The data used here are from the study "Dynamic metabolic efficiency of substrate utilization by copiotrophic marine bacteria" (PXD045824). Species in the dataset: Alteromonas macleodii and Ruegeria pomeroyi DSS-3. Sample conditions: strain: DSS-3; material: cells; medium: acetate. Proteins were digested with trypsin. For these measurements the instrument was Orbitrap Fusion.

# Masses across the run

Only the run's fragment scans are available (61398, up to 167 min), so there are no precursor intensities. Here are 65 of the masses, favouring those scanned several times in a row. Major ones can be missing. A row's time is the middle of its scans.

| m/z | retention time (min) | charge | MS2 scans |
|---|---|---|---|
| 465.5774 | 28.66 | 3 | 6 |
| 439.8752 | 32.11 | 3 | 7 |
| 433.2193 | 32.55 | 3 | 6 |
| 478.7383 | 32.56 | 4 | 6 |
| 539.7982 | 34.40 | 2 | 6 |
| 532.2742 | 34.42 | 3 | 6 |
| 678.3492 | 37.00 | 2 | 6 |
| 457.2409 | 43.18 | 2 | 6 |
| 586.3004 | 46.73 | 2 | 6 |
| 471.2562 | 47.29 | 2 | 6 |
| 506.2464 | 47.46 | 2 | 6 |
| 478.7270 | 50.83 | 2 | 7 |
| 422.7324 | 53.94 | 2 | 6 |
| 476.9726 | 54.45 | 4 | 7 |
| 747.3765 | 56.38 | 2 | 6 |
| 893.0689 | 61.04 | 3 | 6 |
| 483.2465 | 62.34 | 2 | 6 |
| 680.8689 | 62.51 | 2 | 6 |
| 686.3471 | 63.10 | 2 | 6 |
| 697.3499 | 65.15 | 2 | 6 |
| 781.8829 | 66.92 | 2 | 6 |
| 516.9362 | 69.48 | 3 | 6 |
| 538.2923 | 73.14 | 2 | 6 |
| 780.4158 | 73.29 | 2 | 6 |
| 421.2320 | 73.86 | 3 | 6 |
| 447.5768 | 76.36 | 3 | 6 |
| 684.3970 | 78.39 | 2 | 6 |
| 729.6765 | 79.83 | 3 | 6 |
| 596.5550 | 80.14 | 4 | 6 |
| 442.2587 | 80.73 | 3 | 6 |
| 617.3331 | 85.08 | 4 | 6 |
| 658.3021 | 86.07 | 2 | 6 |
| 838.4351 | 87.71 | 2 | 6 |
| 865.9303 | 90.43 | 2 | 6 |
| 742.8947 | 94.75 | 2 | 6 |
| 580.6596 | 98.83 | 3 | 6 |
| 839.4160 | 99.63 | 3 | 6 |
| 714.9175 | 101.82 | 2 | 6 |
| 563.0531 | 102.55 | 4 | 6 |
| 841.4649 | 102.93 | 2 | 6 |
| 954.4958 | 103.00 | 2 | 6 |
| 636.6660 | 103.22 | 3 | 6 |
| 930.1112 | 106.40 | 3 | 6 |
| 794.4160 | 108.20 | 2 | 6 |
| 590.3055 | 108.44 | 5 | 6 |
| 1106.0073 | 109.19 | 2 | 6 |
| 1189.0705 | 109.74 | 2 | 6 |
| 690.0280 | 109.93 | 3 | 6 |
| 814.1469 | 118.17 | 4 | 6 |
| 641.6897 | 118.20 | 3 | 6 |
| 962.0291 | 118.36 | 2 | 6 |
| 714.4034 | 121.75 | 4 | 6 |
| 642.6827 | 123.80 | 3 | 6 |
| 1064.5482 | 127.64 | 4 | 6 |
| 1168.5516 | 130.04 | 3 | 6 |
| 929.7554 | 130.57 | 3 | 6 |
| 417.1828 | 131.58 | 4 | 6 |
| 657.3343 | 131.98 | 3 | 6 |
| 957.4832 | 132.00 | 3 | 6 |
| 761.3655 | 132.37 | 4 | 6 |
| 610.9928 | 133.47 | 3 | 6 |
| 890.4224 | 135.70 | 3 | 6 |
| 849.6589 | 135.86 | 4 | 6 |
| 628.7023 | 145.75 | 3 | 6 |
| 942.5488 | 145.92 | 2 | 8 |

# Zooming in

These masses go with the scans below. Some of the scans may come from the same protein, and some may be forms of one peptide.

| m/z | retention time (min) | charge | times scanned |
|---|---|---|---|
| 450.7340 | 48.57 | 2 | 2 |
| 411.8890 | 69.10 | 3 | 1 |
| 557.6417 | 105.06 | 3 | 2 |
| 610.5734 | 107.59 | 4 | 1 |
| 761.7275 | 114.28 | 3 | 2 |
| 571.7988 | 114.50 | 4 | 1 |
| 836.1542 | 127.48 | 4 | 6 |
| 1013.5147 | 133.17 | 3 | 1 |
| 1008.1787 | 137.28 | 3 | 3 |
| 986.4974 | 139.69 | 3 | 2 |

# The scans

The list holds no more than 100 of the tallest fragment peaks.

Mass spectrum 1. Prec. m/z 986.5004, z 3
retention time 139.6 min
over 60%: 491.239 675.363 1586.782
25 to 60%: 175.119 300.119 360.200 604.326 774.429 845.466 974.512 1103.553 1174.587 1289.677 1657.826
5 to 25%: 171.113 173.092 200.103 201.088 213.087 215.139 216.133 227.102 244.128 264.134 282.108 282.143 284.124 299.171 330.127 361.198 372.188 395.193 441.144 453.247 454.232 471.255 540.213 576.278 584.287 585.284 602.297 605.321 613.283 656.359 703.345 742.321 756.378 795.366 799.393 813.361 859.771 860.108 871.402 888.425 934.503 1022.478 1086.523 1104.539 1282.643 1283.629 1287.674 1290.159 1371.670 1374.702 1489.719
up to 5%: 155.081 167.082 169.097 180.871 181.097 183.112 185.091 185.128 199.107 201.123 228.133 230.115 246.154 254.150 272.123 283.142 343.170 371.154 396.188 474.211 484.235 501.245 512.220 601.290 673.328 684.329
Best match: TAAQVMTANPTTIAPDSLAEEAVAIMNAR
P(correct): 90%
From: Arabinose 5-phosphate isomerase (kdsD, Q5LWM9)
Fragment matches: [(155.081, "b2-H2O"), (169.097, "internal AP"), (171.113, "internal AV"), (173.092, "b2"), (175.119, "y1"), (181.097, "internal PT-H2O"), (183.112, "internal SL-H2O"), (185.091, "internal PD-CO"), (185.128, "internal IA"), (199.107, "internal PT"), (200.103, "internal AQ"), (201.088, "internal AE"), (201.123, "internal SL"), (213.087, "internal PD"), (215.139, "internal TI"), (216.133, "a3"), (228.133, "internal QV"), (244.128, "b3"), (246.154, "y2"), (282.108, "internal PDS-H2O"), (283.142, "internal ANP"), (284.124, "internal APD"), (299.171, "internal AQV"), (300.119, "internal PDS"), (330.127, "internal AEE"), (343.170, "y3-NH3"), (360.200, "y3"), (371.154, "internal APDS"), (372.188, "b4"), (453.247, "b5-H2O"), (454.232, "b5-NH3"), (471.255, "b5"), (474.211, "y4-NH3"), (491.239, "y4"), (584.287, "b6-H2O"), (602.297, "b6"), (604.326, "y5"), (613.283, "internal PDSLAE"), (675.363, "y6"), (703.345, "b7"), (756.378, "b8-H2O"), (774.429, "y7"), (845.466, "y8"), (871.402, "b9-NH3"), (888.425, "b9"), (974.512, "y9"), (1086.523, "b11"), (1103.553, "y10"), (1174.587, "y11"), (1282.643, "b13-H2O"), (1283.629, "b13-NH3"), (1287.674, "y12"), (1374.702, "y13"), (1489.719, "y14"), (1586.782, "y15"), (1657.826, "y16")]

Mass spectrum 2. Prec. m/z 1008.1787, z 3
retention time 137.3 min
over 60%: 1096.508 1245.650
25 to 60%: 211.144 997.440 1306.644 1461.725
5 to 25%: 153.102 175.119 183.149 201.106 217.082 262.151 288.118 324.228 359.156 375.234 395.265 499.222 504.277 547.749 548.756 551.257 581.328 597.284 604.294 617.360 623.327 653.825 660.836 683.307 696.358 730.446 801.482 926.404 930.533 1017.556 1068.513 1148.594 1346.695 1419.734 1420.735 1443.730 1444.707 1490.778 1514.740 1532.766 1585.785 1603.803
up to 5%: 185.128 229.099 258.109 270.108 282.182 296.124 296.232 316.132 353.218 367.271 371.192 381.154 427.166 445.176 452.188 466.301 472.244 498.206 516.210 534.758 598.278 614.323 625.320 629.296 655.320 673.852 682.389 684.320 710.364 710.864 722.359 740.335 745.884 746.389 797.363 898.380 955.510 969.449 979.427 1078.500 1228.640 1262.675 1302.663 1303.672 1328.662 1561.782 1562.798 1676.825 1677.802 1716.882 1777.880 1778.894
Best match: VSDLMHGGEAVPLIAADTPMSEALLEISR
P(correct): 98%
From: Arabinose 5-phosphate isomerase (kdsD, Q5LWM9)
Fragment matches: [(175.119, "y1"), (183.149, "internal PL-CO"), (185.128, "internal IA"), (201.106, "internal PM-CO"), (211.144, "internal PL"), (217.082, "internal DT"), (229.099, "internal PM"), (258.109, "internal GEA"), (262.151, "y2"), (270.108, "internal ADT-H2O"), (288.118, "internal ADT"), (316.132, "internal PMS"), (324.228, "internal PLI"), (359.156, "internal AADT"), (371.192, "internal IAAD"), (375.234, "y3"), (381.154, "internal HGGE"), (395.265, "internal PLIA"), (445.176, "internal DTPM"), (466.301, "internal PLIAA"), (499.222, "b10^2"), (504.277, "y4"), (516.210, "internal PMSEA"), (548.756, "b11^2"), (581.328, "internal PLIAAD"), (597.284, "b12^2"), (614.323, "y11-H2O^2"), (617.360, "y5"), (623.327, "y11^2"), (629.296, "internal PMSEAL"), (653.825, "b13^2"), (673.852, "y12^2"), (710.364, "b14^2"), (710.864, "b14^2 isotope"), (722.359, "y13-H2O^2"), (730.446, "y6"), (740.335, "b7"), (745.884, "b15^2"), (746.389, "b15^2 isotope"), (797.363, "b8"), (801.482, "y7"), (926.404, "b9"), (930.533, "y8"), (969.449, "a10"), (979.427, "b10-H2O"), (997.440, "b10"), (1017.556, "y9"), (1068.513, "a11"), (1078.500, "b11-H2O"), (1096.508, "b11"), (1148.594, "y10"), (1245.650, "y11"), (1306.644, "b13"), (1346.695, "y12"), (1419.734, "b14"), (1420.735, "b14 isotope"), (1444.707, "y13-NH3"), (1461.725, "y13"), (1490.778, "b15"), (1514.740, "y14-H2O"), (1532.766, "y14"), (1585.785, "y15-H2O"), (1603.803, "y15"), (1676.825, "b17"), (1716.882, "y16"), (1777.880, "b18"), (1778.894, "b18 isotope")]

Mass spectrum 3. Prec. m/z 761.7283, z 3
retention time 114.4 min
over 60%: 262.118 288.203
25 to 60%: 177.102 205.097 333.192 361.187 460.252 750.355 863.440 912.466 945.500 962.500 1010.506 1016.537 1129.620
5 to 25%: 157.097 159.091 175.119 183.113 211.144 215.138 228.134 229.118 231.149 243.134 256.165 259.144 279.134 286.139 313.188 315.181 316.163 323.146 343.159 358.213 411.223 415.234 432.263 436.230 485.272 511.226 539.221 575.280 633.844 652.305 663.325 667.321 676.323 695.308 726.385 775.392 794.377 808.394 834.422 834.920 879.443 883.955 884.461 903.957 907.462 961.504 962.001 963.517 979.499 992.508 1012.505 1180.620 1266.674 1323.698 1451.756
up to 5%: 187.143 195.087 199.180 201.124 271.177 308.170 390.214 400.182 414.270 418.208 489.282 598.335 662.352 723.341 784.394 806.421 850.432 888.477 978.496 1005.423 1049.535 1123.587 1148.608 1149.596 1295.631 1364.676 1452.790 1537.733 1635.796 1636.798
Best match: GFGVVGVTDGAGHLAGIVTDGDLR
P(correct): 99%
From: Arabinose 5-phosphate isomerase (kdsD, Q5LWM9)
Fragment matches: [(157.097, "internal GV"), (175.119, "y1"), (177.102, "a2"), (183.113, "internal VT-H2O"), (195.087, "internal GH"), (201.124, "internal VT"), (205.097, "b2"), (229.118, "internal DL"), (256.165, "internal GVV"), (262.118, "b3"), (271.177, "y2-NH3"), (279.134, "y5-H2O^2"), (286.139, "internal GDL"), (288.203, "y2"), (308.170, "internal GHL"), (313.188, "internal GVVG"), (323.146, "internal GAGH"), (333.192, "a4"), (361.187, "b4"), (432.263, "a5"), (436.230, "y8-NH3^2"), (460.252, "b5"), (575.280, "y5"), (598.335, "b7-H2O"), (633.844, "y12^2"), (662.352, "y13^2"), (676.323, "y6"), (726.385, "y15^2"), (775.392, "y7"), (834.422, "y17^2"), (834.920, "y17^2 isotope"), (883.955, "y18^2"), (884.461, "y18^2 isotope"), (888.477, "y8"), (903.957, "y19-NH3^2"), (912.466, "b20^2"), (945.500, "y9"), (962.001, "y20^2"), (962.500, "y20^2 isotope"), (1016.537, "y10"), (1129.620, "y11"), (1266.674, "y12"), (1323.698, "y13"), (1451.756, "y15")]

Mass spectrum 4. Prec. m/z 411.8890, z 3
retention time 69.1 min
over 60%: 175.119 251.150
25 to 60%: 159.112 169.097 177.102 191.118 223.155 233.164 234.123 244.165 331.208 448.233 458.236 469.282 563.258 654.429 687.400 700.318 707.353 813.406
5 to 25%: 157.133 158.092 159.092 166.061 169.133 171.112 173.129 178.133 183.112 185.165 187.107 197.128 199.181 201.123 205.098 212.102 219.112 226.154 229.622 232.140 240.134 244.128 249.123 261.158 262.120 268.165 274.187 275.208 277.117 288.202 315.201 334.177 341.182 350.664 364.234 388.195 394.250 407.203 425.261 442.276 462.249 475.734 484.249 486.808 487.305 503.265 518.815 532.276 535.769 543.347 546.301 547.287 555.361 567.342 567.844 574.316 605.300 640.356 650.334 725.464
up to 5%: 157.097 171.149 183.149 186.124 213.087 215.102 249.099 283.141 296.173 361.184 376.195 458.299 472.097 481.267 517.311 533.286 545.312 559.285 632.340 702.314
Best match: GLLHIHDC(cam)LR
P(correct): 99%
From: Arabinose 5-phosphate isomerase (kdsD, Q5LWM9)
Fragment matches: [(158.092, "y1-NH3"), (171.112, "b2"), (175.119, "y1"), (288.202, "y2"), (350.664, "y5^2"), (364.234, "internal LLH"), (407.203, "y6^2"), (448.233, "y3"), (475.734, "y7^2"), (532.276, "y8^2"), (563.258, "y4"), (700.318, "y5"), (813.406, "y6")]

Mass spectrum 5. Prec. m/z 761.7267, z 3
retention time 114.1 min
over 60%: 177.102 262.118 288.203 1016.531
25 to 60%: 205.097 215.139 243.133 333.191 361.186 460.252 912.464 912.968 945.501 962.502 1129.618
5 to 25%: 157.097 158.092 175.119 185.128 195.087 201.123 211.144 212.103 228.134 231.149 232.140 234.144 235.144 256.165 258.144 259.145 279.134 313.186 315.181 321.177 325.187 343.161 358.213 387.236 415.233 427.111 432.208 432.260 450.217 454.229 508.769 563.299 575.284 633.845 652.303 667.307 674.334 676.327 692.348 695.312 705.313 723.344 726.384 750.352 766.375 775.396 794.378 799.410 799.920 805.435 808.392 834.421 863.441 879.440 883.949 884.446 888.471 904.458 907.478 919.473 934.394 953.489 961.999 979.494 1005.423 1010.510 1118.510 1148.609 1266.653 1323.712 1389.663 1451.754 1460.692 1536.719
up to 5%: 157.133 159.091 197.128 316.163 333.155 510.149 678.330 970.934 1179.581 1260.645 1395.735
The same precursor as scan 3 and at about the same time. Shared peaks include that scan's y11, y12^2, y13, y15, y15^2, y17^2, y18^2 and y20^2.
Best match: GFGVVGVTDGAGHLAGIVTDGDLR
P(correct): 99%
From: Arabinose 5-phosphate isomerase (kdsD, Q5LWM9)
Fragment matches: [(157.097, "internal GV"), (157.133, "internal LA-CO"), (158.092, "y1-NH3"), (175.119, "y1"), (177.102, "a2"), (185.128, "internal LA"), (195.087, "internal GH"), (201.123, "internal VT"), (205.097, "b2"), (256.165, "internal GVV"), (258.144, "internal GVT"), (262.118, "b3"), (279.134, "y5-H2O^2"), (288.203, "y2"), (313.186, "internal GVVG"), (333.191, "a4"), (361.186, "b4"), (432.260, "a5"), (460.252, "b5"), (508.769, "y10^2"), (575.284, "y5"), (633.845, "y12^2"), (676.327, "y6"), (726.384, "y15^2"), (775.396, "y7"), (834.421, "y17^2"), (883.949, "y18^2"), (884.446, "y18^2 isotope"), (888.471, "y8"), (912.464, "b20^2"), (912.968, "b20^2 isotope"), (945.501, "y9"), (953.489, "y20-NH3^2"), (961.999, "y20^2"), (962.502, "y20^2 isotope"), (1016.531, "y10"), (1129.618, "y11"), (1323.712, "y13"), (1451.754, "y15")]

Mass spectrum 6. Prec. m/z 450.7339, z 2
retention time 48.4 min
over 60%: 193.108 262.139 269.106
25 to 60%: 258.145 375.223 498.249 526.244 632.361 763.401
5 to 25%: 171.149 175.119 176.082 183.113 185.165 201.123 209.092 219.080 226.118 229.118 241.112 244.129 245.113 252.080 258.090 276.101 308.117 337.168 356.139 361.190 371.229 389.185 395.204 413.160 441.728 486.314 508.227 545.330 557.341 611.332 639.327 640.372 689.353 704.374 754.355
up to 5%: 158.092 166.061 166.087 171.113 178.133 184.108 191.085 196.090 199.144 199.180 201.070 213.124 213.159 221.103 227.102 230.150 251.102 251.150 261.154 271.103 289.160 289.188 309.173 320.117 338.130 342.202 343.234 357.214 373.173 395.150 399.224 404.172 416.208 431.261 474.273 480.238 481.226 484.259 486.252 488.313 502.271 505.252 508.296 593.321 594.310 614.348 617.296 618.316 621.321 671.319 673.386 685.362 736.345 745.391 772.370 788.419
Best match: HMSGLLDK
P(correct): 99%
From: Arabinose 5-phosphate isomerase (kdsD, Q5LWM9)
Fragment matches: [(171.113, "internal GL"), (191.085, "internal MS-CO"), (201.070, "internal MS-H2O"), (201.123, "internal LD-CO"), (219.080, "internal MS"), (229.118, "internal LD"), (241.112, "a2"), (244.129, "y2-H2O"), (245.113, "y2-NH3"), (258.090, "internal MSG-H2O"), (258.145, "internal SGL"), (262.139, "y2"), (269.106, "b2"), (276.101, "internal MSG"), (338.130, "b3-H2O"), (342.202, "internal LLD"), (356.139, "b3"), (357.214, "y3-H2O"), (371.229, "internal SGLL"), (375.223, "y3"), (389.185, "internal MSGL"), (395.150, "b4-H2O"), (399.224, "internal GLLD"), (413.160, "b4"), (441.728, "precursor-H2O^2"), (488.313, "y4"), (498.249, "a5"), (526.244, "b5"), (545.330, "y5"), (611.332, "a6"), (614.348, "y6-H2O"), (621.321, "b6-H2O"), (632.361, "y6"), (639.327, "b6"), (736.345, "b7-H2O"), (745.391, "y7-H2O"), (754.355, "b7"), (763.401, "y7")]

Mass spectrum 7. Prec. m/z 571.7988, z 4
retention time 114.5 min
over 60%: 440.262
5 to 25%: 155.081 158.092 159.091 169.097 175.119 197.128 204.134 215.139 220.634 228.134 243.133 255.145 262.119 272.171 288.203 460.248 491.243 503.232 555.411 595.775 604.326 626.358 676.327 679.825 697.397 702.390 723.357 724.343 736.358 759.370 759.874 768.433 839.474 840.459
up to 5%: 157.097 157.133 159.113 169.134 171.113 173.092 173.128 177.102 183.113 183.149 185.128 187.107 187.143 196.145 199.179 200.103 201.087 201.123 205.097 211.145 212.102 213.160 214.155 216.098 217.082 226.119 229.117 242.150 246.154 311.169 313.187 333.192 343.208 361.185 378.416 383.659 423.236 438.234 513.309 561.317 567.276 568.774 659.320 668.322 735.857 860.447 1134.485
Best match: GFGVVGVTDGAGHLAGIVTDGDLR at M+1
P(correct): 90%
From: Arabinose 5-phosphate isomerase (kdsD, Q5LWM9)
Fragment matches: [(158.092, "y1-NH3"), (175.119, "y1"), (177.102, "a2"), (205.097, "b2"), (262.119, "b3"), (288.203, "y2"), (333.192, "a4"), (361.185, "b4"), (568.774, "b13-H2O^2"), (676.327, "y6")]

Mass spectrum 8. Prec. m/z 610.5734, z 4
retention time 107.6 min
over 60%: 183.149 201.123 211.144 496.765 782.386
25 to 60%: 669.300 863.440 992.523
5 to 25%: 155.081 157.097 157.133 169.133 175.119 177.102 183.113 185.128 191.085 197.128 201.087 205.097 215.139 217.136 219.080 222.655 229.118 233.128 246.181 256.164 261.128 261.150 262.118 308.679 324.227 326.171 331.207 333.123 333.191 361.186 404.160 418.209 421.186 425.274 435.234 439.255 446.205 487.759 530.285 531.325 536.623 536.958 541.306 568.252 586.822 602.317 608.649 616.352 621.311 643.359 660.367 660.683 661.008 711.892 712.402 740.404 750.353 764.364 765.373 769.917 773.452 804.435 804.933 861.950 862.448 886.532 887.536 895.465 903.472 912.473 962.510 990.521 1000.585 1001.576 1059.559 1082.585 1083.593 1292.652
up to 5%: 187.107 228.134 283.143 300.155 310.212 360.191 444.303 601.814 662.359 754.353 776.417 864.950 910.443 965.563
Against scan 3, this peptide measures about 156.10 Da heavier. The peaks in common include that scan's b2, b3, b4, b20^2 and y1. Shifted by that mass, divided by the ion's charge: that scan's b5 to 616.352 (b7 here), y2 to 444.303 (y3 here), y12^2 to 711.892 (y13^2 here), y13^2 to 740.404 (y14^2 here).
Best match: GFGVVGVTDGAGHLAGIVTDGDLRR
P(correct): 99%
From: Arabinose 5-phosphate isomerase (kdsD, Q5LWM9)
Fragment matches: [(175.119, "y1"), (177.102, "a2"), (205.097, "b2"), (222.655, "y3^2"), (262.118, "b3"), (308.679, "y5^2"), (333.191, "a4"), (361.186, "b4"), (444.303, "y3"), (536.623, "y16^3"), (536.958, "y16^3 isotope"), (586.822, "y11^2"), (608.649, "y18^3"), (616.352, "b7"), (643.359, "y12^2"), (660.683, "y20^3"), (711.892, "y13^2"), (740.404, "y14^2"), (804.435, "b18^2"), (804.933, "b18^2 isotope"), (861.950, "y17^2"), (862.448, "y17^2 isotope"), (903.472, "b20-H2O^2"), (912.473, "b20^2"), (990.521, "y20^2"), (1083.593, "y10-H2O")]
Probable second peptide in the scan: DLPILTFC(cam)NK, 2+, precursor 610.82. Ions: b2 229.118, b3 326.171, y3 421.186, b4 439.255, y4 568.252, y5 669.300, y6 782.386, y7 895.465, y8 992.523

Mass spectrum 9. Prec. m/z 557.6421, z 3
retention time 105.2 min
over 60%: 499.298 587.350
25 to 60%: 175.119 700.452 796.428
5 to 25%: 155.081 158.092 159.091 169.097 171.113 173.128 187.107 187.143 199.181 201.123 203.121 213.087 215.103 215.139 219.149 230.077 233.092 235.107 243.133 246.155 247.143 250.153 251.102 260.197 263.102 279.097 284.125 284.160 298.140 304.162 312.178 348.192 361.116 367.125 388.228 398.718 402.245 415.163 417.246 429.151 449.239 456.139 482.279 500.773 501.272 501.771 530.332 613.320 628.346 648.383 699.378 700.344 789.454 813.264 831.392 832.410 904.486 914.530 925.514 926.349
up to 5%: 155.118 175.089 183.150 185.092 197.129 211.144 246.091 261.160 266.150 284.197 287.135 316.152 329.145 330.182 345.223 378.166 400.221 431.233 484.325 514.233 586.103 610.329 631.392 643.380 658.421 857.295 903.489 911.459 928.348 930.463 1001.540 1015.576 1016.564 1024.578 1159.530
Best match: ITSLFVVDPAEPGVAR
P(correct): 99%
From: Arabinose 5-phosphate isomerase (kdsD, Q5LWM9)
Fragment matches: [(158.092, "y1-NH3"), (175.119, "y1"), (187.143, "a2"), (197.129, "b2-H2O"), (215.139, "b2"), (246.155, "y2"), (250.153, "y5^2"), (284.125, "internal DPA"), (284.160, "b3-H2O"), (298.140, "internal PAE"), (330.182, "internal SLF-H2O"), (345.223, "y3"), (348.192, "internal SLF"), (398.718, "y8^2"), (402.245, "y4"), (449.239, "internal TSLF"), (499.298, "y5"), (610.329, "y6-H2O"), (628.346, "y6"), (643.380, "b6-H2O"), (699.378, "y7"), (796.428, "y8"), (911.459, "y9")]
Probable second peptide in the scan: YDVMNDVMSMGIHR, 3+, precursor 556.58. Ions: b2 279.097, y2 312.178, b3 378.166, y4 482.279, y5 613.320, y7 831.392, y8 930.463, y10 1159.530

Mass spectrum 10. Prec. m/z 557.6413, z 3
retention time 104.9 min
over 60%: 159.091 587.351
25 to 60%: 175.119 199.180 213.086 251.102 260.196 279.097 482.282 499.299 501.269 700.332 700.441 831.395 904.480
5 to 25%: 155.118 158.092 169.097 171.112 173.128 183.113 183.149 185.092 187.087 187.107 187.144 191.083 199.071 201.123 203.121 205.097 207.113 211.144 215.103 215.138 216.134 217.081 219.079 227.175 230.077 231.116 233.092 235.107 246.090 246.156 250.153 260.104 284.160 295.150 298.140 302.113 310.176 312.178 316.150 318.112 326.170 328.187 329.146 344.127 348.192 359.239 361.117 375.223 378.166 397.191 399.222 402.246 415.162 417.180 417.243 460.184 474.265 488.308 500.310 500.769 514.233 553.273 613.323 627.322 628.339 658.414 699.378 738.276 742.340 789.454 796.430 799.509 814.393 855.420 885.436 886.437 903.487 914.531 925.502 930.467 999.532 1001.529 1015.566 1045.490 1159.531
Same precursor as scan 9 and at about the same time. Recurring here: scan 9's y1, y2, y4, y5, y5^2, y6, y7 and y8.
Best match: ITSLFVVDPAEPGVAR
P(correct): 90%
From: Arabinose 5-phosphate isomerase (kdsD, Q5LWM9)
Fragment matches: [(158.092, "y1-NH3"), (175.119, "y1"), (187.144, "a2"), (215.138, "b2"), (246.156, "y2"), (250.153, "y5^2"), (284.160, "b3-H2O"), (402.246, "y4"), (499.299, "y5"), (628.339, "y6"), (699.378, "y7"), (796.430, "y8")]
Probable second peptide in the scan: YDVMNDVMSMGIHR, 3+, precursor 556.58. Ions: b2 279.097, y2 312.178, b3 378.166, y4 482.282, y5 613.323, b6 738.276, y7 831.395, y8 930.467, y9 1045.490, y10 1159.531

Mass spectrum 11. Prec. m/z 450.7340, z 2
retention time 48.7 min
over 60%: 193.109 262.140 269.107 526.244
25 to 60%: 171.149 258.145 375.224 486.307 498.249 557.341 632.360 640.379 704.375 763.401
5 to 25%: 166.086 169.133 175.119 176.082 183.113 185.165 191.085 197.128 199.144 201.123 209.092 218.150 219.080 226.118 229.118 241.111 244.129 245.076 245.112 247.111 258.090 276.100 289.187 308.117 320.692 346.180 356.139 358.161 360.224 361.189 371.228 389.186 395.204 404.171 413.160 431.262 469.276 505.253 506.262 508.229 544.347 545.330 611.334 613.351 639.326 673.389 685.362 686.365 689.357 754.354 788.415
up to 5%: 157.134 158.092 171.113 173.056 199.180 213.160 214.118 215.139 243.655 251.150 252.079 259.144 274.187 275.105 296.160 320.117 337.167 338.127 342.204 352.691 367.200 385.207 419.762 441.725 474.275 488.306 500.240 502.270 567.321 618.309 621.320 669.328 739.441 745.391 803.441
The same precursor as scan 6 and at about the same time. Recurring here: that scan's b6, b7, y2, y3, y4, y5, y6 and y7.
Best match: HMSGLLDK
P(correct): 99%
From: Arabinose 5-phosphate isomerase (kdsD, Q5LWM9)
Fragment matches: [(241.111, "a2"), (244.129, "y2-H2O"), (245.112, "y2-NH3"), (258.090, "internal MSG-H2O"), (258.145, "internal SGL"), (262.140, "y2"), (269.107, "b2"), (276.100, "internal MSG"), (338.127, "b3-H2O"), (342.204, "internal LLD"), (356.139, "b3"), (371.228, "internal SGLL"), (375.224, "y3"), (389.186, "internal MSGL"), (413.160, "b4"), (441.725, "precursor-H2O^2"), (488.306, "y4"), (498.249, "a5"), (508.229, "b5-H2O"), (526.244, "b5"), (545.330, "y5"), (611.334, "a6"), (621.320, "b6-H2O"), (632.360, "y6"), (639.326, "b6"), (745.391, "y7-H2O"), (754.354, "b7"), (763.401, "y7")]

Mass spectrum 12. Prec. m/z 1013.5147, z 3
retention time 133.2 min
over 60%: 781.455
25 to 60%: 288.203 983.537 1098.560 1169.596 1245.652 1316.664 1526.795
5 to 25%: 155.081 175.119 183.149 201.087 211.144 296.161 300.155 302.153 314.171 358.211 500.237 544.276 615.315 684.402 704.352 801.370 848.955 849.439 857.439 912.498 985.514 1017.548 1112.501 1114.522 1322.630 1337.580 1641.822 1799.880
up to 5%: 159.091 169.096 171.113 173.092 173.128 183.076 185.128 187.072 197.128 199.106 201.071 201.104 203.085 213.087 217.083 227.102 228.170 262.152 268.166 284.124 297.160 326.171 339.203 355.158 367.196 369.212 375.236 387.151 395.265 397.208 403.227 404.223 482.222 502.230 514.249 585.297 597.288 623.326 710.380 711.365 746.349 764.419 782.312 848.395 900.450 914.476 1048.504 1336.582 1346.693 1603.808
Against scan 2, this peptide measures about 16.01 Da heavier. The peaks in common include that scan's y1, y2, y3, y9, y11, y11^2, y12 and y15. Moved by the same mass: that scan's b11 to 1112.501, b13 to 1322.630.
Best match: VSDLM(ox)HGGEAVPLIAADTPMSEALLEISR
P(correct): 90%
From: Arabinose 5-phosphate isomerase (kdsD, Q5LWM9)
Fragment matches: [(169.096, "b2-H2O"), (175.119, "y1"), (262.152, "y2"), (284.124, "b3-H2O"), (358.211, "y3-NH3"), (375.236, "y3"), (397.208, "b4-H2O"), (623.326, "y11^2"), (912.498, "y8-H2O"), (1017.548, "y9"), (1048.504, "b11-CH4SO"), (1112.501, "b11"), (1245.652, "y11"), (1322.630, "b13"), (1346.693, "y12"), (1603.808, "y15")]

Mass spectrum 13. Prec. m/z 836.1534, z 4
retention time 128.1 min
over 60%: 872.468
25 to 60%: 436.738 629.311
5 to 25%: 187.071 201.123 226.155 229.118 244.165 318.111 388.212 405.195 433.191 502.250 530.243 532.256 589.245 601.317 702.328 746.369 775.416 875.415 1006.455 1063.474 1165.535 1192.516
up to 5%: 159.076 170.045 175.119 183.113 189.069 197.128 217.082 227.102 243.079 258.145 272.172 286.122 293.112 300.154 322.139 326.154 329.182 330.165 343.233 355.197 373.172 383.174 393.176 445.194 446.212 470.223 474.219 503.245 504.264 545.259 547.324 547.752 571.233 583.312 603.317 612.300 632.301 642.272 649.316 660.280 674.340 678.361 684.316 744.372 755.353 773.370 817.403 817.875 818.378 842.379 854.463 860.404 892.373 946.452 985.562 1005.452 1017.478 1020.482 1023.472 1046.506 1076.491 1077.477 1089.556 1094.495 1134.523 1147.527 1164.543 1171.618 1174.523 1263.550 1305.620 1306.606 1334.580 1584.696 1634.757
Best match: no peptide assigned

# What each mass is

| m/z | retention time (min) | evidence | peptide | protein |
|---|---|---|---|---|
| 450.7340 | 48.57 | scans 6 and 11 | HMSGLLDK | kdsD |
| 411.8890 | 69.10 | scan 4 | GLLHIHDC(cam)LR | kdsD |
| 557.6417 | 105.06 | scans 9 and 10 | ITSLFVVDPAEPGVAR | kdsD |
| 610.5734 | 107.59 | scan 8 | GFGVVGVTDGAGHLAGIVTDGDLRR | kdsD |
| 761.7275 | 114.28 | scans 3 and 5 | GFGVVGVTDGAGHLAGIVTDGDLR | kdsD |
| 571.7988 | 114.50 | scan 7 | GFGVVGVTDGAGHLAGIVTDGDLR at M+1 | kdsD |
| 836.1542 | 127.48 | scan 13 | not assigned | - |
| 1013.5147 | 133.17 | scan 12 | VSDLM(ox)HGGEAVPLIAADTPMSEALLEISR | kdsD |
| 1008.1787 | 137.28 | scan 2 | VSDLMHGGEAVPLIAADTPMSEALLEISR | kdsD |
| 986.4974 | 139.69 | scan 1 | TAAQVMTANPTTIAPDSLAEEAVAIMNAR | kdsD |

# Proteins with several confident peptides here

- Scans 1, 2, 3, 4, 5, 6, 7, 8, 9, 10, 11 and 12: 7 peptides of Arabinose 5-phosphate isomerase (kdsD, Q5LWM9). These scans cover residues 200-228, 230-291 and 293-318 of its 322 residues.